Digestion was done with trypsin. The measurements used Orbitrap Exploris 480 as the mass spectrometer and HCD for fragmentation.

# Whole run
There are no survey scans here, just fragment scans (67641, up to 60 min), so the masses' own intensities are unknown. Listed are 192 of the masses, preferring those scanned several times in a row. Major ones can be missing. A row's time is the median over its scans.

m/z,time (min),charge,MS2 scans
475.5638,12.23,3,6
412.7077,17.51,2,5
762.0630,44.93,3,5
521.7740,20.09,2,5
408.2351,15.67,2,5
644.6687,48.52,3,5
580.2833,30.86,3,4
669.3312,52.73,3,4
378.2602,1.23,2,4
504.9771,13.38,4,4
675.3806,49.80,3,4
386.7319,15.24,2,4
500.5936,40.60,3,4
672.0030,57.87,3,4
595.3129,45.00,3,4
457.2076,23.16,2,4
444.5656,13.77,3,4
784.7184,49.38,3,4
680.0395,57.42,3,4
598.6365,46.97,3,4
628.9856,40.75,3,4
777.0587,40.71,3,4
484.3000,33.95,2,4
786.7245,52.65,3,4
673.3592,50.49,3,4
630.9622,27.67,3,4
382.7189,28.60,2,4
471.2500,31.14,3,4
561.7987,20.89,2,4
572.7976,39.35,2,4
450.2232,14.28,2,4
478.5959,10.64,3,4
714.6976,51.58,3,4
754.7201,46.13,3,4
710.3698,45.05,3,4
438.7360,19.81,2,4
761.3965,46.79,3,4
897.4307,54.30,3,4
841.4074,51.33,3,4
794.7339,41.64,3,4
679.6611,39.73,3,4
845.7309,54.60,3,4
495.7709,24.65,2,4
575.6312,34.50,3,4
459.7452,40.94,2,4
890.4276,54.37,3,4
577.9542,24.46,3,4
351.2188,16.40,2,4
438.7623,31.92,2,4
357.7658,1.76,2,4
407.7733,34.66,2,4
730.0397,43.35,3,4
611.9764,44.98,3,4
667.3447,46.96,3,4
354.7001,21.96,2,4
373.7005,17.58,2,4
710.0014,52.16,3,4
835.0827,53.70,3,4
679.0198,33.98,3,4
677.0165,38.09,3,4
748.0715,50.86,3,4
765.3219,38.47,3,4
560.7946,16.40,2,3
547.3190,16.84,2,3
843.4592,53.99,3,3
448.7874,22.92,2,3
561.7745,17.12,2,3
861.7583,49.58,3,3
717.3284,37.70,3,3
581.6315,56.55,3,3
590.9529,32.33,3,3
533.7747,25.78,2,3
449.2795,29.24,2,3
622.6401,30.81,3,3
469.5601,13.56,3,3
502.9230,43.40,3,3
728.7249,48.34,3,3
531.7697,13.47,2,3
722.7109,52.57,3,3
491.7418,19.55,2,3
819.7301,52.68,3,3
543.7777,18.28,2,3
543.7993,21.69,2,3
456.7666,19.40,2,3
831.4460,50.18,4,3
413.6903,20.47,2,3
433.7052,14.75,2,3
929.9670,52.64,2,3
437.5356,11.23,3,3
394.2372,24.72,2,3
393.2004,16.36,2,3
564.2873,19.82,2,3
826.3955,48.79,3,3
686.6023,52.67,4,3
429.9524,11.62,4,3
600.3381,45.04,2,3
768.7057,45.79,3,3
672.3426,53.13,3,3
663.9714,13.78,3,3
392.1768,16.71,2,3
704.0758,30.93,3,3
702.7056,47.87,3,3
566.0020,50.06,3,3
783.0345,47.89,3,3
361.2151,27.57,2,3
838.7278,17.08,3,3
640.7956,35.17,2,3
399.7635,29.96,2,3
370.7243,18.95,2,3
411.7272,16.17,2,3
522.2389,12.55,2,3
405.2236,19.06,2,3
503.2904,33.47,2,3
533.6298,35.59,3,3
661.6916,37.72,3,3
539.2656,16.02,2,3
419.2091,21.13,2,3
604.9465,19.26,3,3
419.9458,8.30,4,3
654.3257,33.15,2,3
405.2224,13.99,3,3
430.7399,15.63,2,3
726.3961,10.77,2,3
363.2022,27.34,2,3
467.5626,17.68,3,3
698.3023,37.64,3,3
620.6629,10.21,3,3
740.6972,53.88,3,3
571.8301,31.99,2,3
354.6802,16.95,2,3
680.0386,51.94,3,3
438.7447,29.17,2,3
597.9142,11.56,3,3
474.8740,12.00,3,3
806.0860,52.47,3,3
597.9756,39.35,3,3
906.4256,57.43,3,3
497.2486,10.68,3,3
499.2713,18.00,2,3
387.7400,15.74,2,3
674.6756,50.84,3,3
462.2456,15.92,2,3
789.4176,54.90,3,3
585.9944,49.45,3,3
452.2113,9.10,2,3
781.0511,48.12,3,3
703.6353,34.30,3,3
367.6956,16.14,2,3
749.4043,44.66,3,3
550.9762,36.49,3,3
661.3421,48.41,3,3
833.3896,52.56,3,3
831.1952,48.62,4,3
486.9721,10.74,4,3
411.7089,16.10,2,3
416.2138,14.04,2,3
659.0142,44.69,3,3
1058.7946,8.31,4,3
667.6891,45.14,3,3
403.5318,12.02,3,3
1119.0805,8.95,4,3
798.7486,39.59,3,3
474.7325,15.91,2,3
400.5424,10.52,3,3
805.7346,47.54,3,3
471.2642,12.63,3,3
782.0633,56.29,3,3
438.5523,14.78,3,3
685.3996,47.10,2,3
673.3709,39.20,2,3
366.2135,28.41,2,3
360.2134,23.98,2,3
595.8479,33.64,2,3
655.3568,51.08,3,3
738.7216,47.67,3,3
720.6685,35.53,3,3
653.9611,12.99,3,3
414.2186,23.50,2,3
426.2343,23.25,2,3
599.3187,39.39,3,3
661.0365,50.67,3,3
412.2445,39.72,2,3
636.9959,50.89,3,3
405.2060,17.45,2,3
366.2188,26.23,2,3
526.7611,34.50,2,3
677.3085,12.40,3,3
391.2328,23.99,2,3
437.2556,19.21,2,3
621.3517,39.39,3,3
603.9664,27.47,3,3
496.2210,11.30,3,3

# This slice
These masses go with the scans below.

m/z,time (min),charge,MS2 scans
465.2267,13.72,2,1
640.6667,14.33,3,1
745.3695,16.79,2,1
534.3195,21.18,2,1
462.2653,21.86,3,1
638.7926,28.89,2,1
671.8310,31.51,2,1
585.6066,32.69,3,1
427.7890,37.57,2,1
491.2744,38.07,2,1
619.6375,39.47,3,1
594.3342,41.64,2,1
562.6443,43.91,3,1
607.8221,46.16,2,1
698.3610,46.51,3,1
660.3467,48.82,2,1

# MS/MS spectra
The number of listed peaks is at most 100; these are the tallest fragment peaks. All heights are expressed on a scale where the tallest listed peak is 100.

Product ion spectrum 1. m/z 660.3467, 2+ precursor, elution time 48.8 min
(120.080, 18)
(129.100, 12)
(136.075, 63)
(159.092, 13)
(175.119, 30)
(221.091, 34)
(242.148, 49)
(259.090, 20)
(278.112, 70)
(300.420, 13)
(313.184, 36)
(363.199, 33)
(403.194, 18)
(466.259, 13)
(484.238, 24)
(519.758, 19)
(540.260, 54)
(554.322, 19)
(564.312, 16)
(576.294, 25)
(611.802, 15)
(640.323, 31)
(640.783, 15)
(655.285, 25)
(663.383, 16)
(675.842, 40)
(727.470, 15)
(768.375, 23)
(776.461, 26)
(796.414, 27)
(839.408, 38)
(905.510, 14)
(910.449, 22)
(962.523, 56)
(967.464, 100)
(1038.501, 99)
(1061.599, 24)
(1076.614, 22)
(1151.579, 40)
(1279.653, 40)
Peptide call: EEVGELVEFLR
Confidence: confident
Fragment assignments:
ion	m/z
imm. F	120.080
y1	175.119
b2	259.090
y4	564.312
y5	663.383
y6	776.461
y7	905.510
y8	962.523
y9	1061.599

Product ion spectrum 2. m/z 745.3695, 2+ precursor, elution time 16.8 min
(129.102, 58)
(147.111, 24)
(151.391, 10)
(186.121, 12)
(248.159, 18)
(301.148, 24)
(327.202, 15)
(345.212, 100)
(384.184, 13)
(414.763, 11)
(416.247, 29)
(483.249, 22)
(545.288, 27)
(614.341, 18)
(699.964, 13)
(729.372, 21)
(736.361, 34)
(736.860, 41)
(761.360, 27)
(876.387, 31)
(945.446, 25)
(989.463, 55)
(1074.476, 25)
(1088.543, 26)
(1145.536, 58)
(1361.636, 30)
Peptide call: KGDTVIDTDEAPTK
Confidence: confident
Fragment assignments:
ion	m/z
y1-H2O	129.102
y1	147.111
b2	186.121
y2	248.159
b3	301.148
y3-H2O	327.202
y3	345.212
b4-H2O	384.184
y4	416.247
b5-H2O	483.249
y5	545.288
b6	614.341
b7	729.372
parent-H2O^2	736.361
parent-NH3^2	736.860
y7	761.360
y8	876.387
b9	945.446
y9	989.463
b10	1074.476
y10	1088.543
b11	1145.536
y13	1361.636

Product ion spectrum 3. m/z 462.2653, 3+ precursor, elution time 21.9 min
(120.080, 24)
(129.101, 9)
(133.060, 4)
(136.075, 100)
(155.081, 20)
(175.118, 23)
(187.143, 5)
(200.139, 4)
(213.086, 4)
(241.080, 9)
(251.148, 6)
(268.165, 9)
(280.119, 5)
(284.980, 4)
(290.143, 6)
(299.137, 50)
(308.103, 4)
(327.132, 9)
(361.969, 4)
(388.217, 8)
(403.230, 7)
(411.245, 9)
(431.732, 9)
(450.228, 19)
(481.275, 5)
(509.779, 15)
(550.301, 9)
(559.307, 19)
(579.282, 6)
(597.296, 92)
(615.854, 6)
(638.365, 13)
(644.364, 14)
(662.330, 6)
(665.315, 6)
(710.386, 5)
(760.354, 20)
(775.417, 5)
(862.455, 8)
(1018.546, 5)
Peptide call: PGIVGVSHNIHVR
Confidence: confident
Fragment assignments:
ion	m/z
b2	155.081
y1	175.118
b3	268.165
y6^2	388.217
y3	411.245
y7^2	431.732
y8^2	481.275
y9^2	509.779
y10-H2O^2	550.301
y10^2	559.307
y11^2	615.854
y5	638.365
y12^2	644.364
y6	775.417
y7	862.455
y9	1018.546

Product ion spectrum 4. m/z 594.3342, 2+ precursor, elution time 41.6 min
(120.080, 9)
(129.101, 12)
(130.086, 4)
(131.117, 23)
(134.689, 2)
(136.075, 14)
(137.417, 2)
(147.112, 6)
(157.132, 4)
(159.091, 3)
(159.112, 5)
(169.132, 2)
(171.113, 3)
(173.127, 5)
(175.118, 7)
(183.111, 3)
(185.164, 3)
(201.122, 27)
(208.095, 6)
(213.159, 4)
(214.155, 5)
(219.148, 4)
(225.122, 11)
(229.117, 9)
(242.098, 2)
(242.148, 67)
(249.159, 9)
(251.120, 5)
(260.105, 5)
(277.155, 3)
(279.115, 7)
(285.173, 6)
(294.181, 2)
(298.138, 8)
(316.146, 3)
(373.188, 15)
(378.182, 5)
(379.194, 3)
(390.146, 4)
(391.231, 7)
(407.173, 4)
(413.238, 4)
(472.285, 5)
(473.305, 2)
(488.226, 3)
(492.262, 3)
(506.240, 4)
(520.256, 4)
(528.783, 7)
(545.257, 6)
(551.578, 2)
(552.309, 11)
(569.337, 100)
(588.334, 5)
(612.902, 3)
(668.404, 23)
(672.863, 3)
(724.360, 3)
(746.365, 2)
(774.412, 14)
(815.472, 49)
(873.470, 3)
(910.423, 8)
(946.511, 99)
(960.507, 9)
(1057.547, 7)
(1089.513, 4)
Peptide call: IQMFVPPLSR
Confidence: confident
Fragment assignments:
ion	m/z
imm. F	120.080
int. LS-CO	173.127
y1	175.118
int. LS-H2O	183.111
int. LS	201.122
a2	214.155
b2-NH3	225.122
b2	242.148
int. MF-CO	251.120
int. QM	260.105
int. MF	279.115
y5^2	285.173
int. VPP	294.181
b3	373.188
int. MFV	378.182
int. QMF	407.173
y4	472.285
a4	492.262
int. QMFV	506.240
b4	520.256
y9-H2O^2	528.783
y5-NH3	552.309
y5	569.337
y6	668.404
y7	815.472
y8	946.511
y9-NH3	1057.547
Apparently also in the isolation window: DISVWDAAIAK/2 at m/z 594.81, with y1 147.112, b2 229.117, b3 316.146, y5 473.305, y6 588.334, y7 774.412, y9 960.507

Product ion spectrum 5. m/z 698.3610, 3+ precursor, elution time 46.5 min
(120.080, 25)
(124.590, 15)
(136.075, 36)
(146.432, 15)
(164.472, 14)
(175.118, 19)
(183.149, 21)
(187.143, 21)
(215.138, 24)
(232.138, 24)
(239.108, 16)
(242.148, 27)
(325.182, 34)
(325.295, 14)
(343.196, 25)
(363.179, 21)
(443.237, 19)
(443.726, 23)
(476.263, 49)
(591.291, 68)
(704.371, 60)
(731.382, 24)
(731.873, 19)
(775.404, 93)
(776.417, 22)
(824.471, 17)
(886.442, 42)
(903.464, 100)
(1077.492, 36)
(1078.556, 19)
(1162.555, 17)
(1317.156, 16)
Peptide call: ITQIYEGTNGIQALDLMGR
Confidence: confident
Fragment assignments:
ion	m/z
imm. Y	136.075
y1	175.118
a2	187.143
b2	215.138
y2	232.138
int. QI	242.148
b3-H2O	325.182
b3	343.196
y3	363.179
y8-H2O^2	443.237
y8-NH3^2	443.726
y4	476.263
y5	591.291
y6	704.371
y7	775.404
y8-NH3	886.442
y8	903.464

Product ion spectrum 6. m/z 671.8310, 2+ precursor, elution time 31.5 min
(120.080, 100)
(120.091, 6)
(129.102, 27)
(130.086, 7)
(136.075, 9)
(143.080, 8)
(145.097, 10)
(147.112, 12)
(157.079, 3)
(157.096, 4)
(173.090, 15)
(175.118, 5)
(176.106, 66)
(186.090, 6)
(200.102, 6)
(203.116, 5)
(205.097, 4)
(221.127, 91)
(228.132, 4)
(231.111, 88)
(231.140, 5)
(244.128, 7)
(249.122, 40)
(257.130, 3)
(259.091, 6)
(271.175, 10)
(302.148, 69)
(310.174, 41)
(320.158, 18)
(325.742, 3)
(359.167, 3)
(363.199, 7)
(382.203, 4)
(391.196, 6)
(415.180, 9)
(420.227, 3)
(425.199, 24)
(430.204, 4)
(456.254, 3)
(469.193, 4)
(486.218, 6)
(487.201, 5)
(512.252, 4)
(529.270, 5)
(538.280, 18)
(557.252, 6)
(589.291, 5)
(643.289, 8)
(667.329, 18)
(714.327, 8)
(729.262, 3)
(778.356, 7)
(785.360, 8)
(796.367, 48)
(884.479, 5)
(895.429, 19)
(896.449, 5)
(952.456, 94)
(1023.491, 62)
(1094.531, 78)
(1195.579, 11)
Peptide call: FTAAGVEEIDYK
Confidence: confident
Fragment assignments:
ion	m/z
imm. F	120.080
y1-H2O	129.102
y1-NH3	130.086
imm. Y	136.075
int. AA	143.080
int. TA-CO	145.097
y1	147.112
int. GV	157.096
int. TA	173.090
int. AAG	200.102
a2	221.127
int. AGV	228.132
b2-H2O	231.111
int. TAA	244.128
b2	249.122
int. EE	259.091
b3-H2O	302.148
y2	310.174
b3	320.158
a4	363.199
b4	391.196
int. GVEE	415.180
y3	425.199
b5-H2O	430.204
int. EEID	487.201
y9^2	512.252
b6-H2O	529.270
y4	538.280
y11-H2O^2	589.291
y5	667.329
y6-H2O	778.356
y6	796.367
y7	895.429
y8	952.456
y9	1023.491
y10	1094.531
y11	1195.579

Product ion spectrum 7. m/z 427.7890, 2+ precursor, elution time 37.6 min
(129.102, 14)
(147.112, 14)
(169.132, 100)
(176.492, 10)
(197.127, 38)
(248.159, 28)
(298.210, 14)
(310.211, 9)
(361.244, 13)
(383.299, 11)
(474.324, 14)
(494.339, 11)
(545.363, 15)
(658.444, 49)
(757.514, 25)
Peptide call: PVLALLTK
Confidence: confident
Fragment assignments:
ion	m/z
y1-H2O	129.102
y1	147.112
a2	169.132
b2	197.127
y2	248.159
int. LAL	298.210
b3	310.211
y3	361.244
y4	474.324
y5	545.363
y6	658.444
y7	757.514

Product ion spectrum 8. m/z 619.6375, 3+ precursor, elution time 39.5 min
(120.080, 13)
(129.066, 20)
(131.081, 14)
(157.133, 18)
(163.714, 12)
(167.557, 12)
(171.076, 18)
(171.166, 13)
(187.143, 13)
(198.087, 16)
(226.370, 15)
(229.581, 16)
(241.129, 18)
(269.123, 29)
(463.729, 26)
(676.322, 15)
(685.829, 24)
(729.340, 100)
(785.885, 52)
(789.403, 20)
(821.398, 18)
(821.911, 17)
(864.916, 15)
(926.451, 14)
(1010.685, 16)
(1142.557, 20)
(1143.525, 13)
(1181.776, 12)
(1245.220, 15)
Peptide call: GASAISDLSEHIDSAVER
Confidence: confident
Fragment assignments:
ion	m/z
b2	129.066
b3-H2O	198.087
b4-H2O	269.123
y8^2	463.729
y6	676.322
y12^2	685.829
y13^2	729.340
y14^2	785.885
y7	789.403
y15^2	821.398
y16^2	864.916
y8	926.451
y10	1142.557

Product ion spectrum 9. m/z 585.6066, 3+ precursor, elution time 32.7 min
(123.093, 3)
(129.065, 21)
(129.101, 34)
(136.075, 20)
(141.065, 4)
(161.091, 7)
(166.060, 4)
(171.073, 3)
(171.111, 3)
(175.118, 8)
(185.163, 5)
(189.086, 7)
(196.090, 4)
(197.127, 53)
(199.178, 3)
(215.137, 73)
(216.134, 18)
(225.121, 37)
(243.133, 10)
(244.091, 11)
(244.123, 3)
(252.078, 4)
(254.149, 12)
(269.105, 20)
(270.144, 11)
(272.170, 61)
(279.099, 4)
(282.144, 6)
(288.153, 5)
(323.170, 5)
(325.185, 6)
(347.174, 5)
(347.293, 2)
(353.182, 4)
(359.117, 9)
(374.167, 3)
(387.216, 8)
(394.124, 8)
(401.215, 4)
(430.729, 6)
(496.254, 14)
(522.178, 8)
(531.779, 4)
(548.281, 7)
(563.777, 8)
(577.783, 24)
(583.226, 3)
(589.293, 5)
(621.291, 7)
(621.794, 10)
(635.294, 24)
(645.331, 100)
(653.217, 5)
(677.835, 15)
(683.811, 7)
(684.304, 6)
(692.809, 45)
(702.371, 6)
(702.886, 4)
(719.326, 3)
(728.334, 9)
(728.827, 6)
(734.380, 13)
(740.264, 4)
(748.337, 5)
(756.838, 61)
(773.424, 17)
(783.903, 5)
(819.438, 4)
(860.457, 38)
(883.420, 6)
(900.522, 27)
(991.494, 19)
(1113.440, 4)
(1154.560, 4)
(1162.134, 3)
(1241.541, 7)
Peptide call: ELGADDYMSKPFEPR
Confidence: confident
Fragment assignments:
ion	m/z
int. GA	129.065
imm. Y	136.075
int. LG	171.111
y1	175.118
a2	215.137
int. SK	216.134
b2-H2O	225.121
b2	243.133
int. GAD	244.091
y2	272.170
b3-H2O	282.144
y5^2	323.170
int. MSK	347.174
b4-H2O	353.182
int. GADD	359.117
int. PFE	374.167
y6^2	387.216
int. DDY	394.124
y3	401.215
y7^2	430.729
y8^2	496.254
y4	548.281
y9^2	577.783
b6-H2O	583.226
y10^2	635.294
y5	645.331
y11-H2O^2	683.811
y11^2	692.809
y12-H2O^2	719.326
y12^2	728.334
y13^2	756.838
y6	773.424
y7	860.457
y8	991.494
y9	1154.560

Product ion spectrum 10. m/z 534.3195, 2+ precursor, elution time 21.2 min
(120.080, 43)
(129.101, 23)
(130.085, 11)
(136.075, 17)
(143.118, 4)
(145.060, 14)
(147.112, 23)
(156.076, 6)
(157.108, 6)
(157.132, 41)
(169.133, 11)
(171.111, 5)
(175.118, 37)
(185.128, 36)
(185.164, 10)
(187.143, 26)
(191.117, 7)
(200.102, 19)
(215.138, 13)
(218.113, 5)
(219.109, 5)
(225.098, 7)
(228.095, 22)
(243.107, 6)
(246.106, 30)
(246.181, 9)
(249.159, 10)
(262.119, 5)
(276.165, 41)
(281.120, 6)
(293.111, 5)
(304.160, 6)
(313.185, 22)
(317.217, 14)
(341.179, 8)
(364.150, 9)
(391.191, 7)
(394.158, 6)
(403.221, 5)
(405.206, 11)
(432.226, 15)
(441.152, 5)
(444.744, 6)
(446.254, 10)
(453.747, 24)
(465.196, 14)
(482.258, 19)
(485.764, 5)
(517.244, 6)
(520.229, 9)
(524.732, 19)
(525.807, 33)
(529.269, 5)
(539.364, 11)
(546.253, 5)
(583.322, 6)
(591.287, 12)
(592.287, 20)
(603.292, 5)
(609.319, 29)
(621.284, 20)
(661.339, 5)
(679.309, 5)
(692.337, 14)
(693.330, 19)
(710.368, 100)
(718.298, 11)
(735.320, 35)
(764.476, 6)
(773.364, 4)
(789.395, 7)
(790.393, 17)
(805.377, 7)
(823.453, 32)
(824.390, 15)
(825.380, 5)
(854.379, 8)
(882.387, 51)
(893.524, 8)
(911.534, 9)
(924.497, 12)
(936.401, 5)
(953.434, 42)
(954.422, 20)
Peptide call: RVGLLPQER
Confidence: fairly confident
Fragment assignments:
ion	m/z
y1-H2O	157.108
y1	175.118
y2	304.160
y3	432.226
parent-NH3^2	525.807
y4	529.269
b5	539.364
b7	764.476
b8	893.524
y8	911.534
Apparently also in the isolation window: SGTLTYEAVK/2 at m/z 534.78, with b2 145.060, y1 147.112, b3 246.106, y2 246.181, y3 317.217, y5 609.319, y6 710.368, y7 823.453, y8 924.497

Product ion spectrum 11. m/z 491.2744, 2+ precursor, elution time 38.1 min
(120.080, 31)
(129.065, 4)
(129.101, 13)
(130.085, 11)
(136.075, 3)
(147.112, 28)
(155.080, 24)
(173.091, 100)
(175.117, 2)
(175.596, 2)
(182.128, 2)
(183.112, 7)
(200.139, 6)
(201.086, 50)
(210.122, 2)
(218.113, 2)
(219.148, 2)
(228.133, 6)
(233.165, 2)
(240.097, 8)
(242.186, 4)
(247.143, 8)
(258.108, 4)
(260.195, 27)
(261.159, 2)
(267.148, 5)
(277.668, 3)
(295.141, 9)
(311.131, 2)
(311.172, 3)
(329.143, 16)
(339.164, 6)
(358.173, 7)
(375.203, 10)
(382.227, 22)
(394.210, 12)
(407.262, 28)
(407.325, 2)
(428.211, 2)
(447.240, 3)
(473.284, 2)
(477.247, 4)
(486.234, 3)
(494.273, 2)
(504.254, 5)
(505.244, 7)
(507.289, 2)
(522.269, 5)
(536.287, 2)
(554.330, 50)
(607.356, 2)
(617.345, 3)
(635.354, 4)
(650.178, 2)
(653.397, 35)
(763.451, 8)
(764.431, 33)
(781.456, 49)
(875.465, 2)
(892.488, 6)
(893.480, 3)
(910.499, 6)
Peptide call: AEQVFFLK
Confidence: confident
Fragment assignments:
ion	m/z
imm. F	120.080
y1-H2O	129.101
y1-NH3	130.085
y1	147.112
a2	173.091
int. QV-CO	200.139
b2	201.086
int. VF-CO	219.148
int. QV	228.133
int. FL-CO	233.165
int. EQ-H2O	240.097
y2-H2O	242.186
int. VF	247.143
int. EQ	258.108
y2	260.195
int. FL	261.159
int. FF-CO	267.148
y4^2	277.668
int. FF	295.141
b3-H2O	311.131
b3	329.143
int. QVF	375.203
int. VFF	394.210
y3	407.262
b4	428.211
y7-NH3^2	447.240
int. VFFL	507.289
int. QVFF	522.269
y4	554.330
y5	653.397
y6-NH3	764.431
y6	781.456
y7-H2O	892.488
y7	910.499

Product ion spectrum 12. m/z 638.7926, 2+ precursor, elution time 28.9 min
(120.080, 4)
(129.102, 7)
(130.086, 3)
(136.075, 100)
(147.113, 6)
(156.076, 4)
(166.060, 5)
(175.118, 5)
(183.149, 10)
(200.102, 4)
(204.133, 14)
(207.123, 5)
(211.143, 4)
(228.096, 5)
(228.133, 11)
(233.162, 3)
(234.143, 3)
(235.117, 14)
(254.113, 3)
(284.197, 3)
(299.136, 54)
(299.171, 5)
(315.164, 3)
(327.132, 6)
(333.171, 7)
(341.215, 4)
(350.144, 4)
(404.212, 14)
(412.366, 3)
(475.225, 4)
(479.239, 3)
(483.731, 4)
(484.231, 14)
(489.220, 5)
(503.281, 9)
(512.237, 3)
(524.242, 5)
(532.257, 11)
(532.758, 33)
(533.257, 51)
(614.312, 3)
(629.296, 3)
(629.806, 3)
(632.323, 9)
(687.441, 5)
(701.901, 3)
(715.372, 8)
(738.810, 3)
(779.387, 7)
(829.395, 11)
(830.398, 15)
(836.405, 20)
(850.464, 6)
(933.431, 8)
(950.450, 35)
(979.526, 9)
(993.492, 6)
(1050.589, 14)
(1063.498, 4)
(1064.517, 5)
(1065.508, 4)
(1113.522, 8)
Peptide call: YYNGFEVAEGK
Confidence: fairly confident
Fragment assignments:
ion	m/z
imm. F	120.080
y1-H2O	129.102
y1-NH3	130.086
imm. Y	136.075
y1	147.113
y2	204.133
a2	299.136
y3-H2O	315.164
b2	327.132
y3	333.171
y4	404.212
y5	503.281
y6-H2O	614.312
y6	632.323
y7	779.387
y8	836.405
y9-NH3	933.431
y9	950.450
y10	1113.522

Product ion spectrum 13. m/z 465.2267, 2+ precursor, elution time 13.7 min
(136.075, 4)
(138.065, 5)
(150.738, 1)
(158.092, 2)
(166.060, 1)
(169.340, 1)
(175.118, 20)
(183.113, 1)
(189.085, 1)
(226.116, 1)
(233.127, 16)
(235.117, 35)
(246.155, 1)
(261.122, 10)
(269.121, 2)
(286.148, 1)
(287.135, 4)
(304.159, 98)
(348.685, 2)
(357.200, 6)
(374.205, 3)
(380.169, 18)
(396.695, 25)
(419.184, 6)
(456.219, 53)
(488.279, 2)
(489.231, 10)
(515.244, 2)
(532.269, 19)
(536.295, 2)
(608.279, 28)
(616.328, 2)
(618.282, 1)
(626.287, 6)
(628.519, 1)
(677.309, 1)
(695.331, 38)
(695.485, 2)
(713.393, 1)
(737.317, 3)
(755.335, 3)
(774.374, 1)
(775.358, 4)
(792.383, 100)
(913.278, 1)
Peptide call: HPYLDER
Confidence: confident
Fragment assignments:
ion	m/z
imm. Y	136.075
y1-NH3	158.092
y1	175.118
int. PY-CO	233.127
b2	235.117
int. PY	261.122
y2-H2O	286.148
y2-NH3	287.135
y2	304.159
int. PYL	374.205
b3-H2O	380.169
y6^2	396.695
y3	419.184
parent-H2O^2	456.219
int. PYLD	489.231
y4-NH3	515.244
y4	532.269
b5-H2O	608.279
b5	626.287
y5	695.331
b6-H2O	737.317
b6	755.335
y6-H2O	774.374
y6-NH3	775.358
y6	792.383

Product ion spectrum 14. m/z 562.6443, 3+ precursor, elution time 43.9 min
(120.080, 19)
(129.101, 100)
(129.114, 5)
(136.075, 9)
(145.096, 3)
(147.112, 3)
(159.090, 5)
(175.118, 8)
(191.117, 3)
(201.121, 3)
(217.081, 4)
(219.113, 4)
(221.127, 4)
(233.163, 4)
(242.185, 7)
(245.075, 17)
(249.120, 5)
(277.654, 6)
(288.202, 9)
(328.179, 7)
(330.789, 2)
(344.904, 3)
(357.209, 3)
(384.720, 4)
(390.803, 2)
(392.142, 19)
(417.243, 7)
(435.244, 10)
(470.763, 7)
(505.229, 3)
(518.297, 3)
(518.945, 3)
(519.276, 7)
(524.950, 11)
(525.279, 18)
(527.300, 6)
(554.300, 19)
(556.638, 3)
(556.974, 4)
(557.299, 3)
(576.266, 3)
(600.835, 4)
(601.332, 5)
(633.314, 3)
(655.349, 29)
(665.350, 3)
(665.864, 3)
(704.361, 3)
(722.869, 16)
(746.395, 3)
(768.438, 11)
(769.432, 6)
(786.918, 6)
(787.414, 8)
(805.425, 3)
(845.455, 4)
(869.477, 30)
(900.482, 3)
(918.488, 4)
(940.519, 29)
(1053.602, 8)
Peptide call: LKDEFLATLTHELR
Confidence: confident
Fragment assignments:
ion	m/z
imm. F	120.080
imm. R	129.114
y1	175.118
int. DE-CO	217.081
b2	242.185
int. DE	245.075
y4^2	277.654
y2	288.202
y5^2	328.179
b3	357.209
y6^2	384.720
int. DEF	392.142
y3	417.243
y7^2	435.244
y8^2	470.763
int. DEFL	505.229
y9-H2O^2	518.297
y13^3	524.950
y13^3 iso1	525.279
y9^2	527.300
y4	554.300
parent-H2O^3	556.638
parent-NH3^3	556.974
y10^2	600.835
y10^2 iso1	601.332
b5	633.314
y5	655.349
y11^2	665.350
y12^2	722.869
b6	746.395
y6	768.438
y13^2	786.918
y13^2 iso1	787.414
y7	869.477
b8-H2O	900.482
b8	918.488
y8	940.519
y9	1053.602

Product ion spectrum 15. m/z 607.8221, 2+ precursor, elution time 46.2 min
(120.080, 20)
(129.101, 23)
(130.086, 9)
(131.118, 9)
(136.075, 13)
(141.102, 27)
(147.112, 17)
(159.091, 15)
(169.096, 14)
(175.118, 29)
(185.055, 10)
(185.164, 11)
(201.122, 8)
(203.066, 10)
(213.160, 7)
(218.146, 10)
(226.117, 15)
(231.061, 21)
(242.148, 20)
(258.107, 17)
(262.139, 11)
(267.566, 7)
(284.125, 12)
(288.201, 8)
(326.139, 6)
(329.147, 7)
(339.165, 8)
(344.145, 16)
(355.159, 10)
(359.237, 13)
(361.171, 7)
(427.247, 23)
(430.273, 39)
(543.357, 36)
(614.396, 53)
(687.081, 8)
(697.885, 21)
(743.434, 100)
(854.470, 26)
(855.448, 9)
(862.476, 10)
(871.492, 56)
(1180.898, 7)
Peptide call: DDLQEAIAALR
Confidence: confident
Fragment assignments:
ion	m/z
y1	175.118
a2	203.066
b2	231.061
int. LQ	242.148
int. QE	258.107
y2	288.201
b3	344.145
y3	359.237
y8-H2O^2	427.247
y4	430.273
y5	543.357
y6	614.396
y7	743.434
y8-NH3	854.470
y8	871.492

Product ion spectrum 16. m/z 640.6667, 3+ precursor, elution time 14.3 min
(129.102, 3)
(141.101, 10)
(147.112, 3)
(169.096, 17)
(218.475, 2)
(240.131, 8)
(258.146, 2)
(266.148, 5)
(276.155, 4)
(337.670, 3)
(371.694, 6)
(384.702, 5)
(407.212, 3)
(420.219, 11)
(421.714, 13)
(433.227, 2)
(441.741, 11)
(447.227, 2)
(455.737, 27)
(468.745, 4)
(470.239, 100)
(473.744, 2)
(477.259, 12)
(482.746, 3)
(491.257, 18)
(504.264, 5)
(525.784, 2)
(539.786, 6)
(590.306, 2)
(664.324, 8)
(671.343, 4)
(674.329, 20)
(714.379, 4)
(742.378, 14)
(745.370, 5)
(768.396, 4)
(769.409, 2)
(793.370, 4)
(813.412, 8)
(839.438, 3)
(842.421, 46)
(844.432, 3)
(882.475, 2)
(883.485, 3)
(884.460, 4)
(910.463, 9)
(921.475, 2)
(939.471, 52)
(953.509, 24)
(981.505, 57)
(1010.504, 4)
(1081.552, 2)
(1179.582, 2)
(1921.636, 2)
Peptide call: RKQEEAPAAPPAPTAEEK
Confidence: confident
Fragment assignments:
ion	m/z
y1-H2O	129.102
int. AP-CO	141.101
y1	147.112
int. AP	169.096
int. APA	240.131
y2-H2O	258.146
int. APP	266.148
y2	276.155
y6^2	337.670
b6^2	371.694
b7^2	420.219
y8^2	421.714
b8-NH3^2	447.227
b8^2	455.737
y9^2	470.239
b9-NH3^2	482.746
b9^2	491.257
b10^2	539.786
b5	671.343
y6	674.329
b6	742.378
y7	745.370
b7	839.438
y8	842.421
a8	882.475
b8	910.463
y9	939.471
a9	953.509
b9	981.505
y10	1010.504
y11	1081.552

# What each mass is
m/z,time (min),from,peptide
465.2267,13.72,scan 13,HPYLDER
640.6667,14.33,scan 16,RKQEEAPAAPPAPTAEEK
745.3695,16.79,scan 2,KGDTVIDTDEAPTK
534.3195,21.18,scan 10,RVGLLPQER
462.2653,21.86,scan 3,PGIVGVSHNIHVR
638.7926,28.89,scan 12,YYNGFEVAEGK
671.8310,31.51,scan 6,FTAAGVEEIDYK
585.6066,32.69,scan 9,ELGADDYMSKPFEPR
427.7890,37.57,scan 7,PVLALLTK
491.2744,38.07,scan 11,AEQVFFLK
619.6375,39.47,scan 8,GASAISDLSEHIDSAVER
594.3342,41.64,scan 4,IQMFVPPLSR
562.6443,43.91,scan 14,LKDEFLATLTHELR
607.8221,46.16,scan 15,DDLQEAIAALR
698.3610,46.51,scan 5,ITQIYEGTNGIQALDLMGR
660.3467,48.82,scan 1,EEVGELVEFLR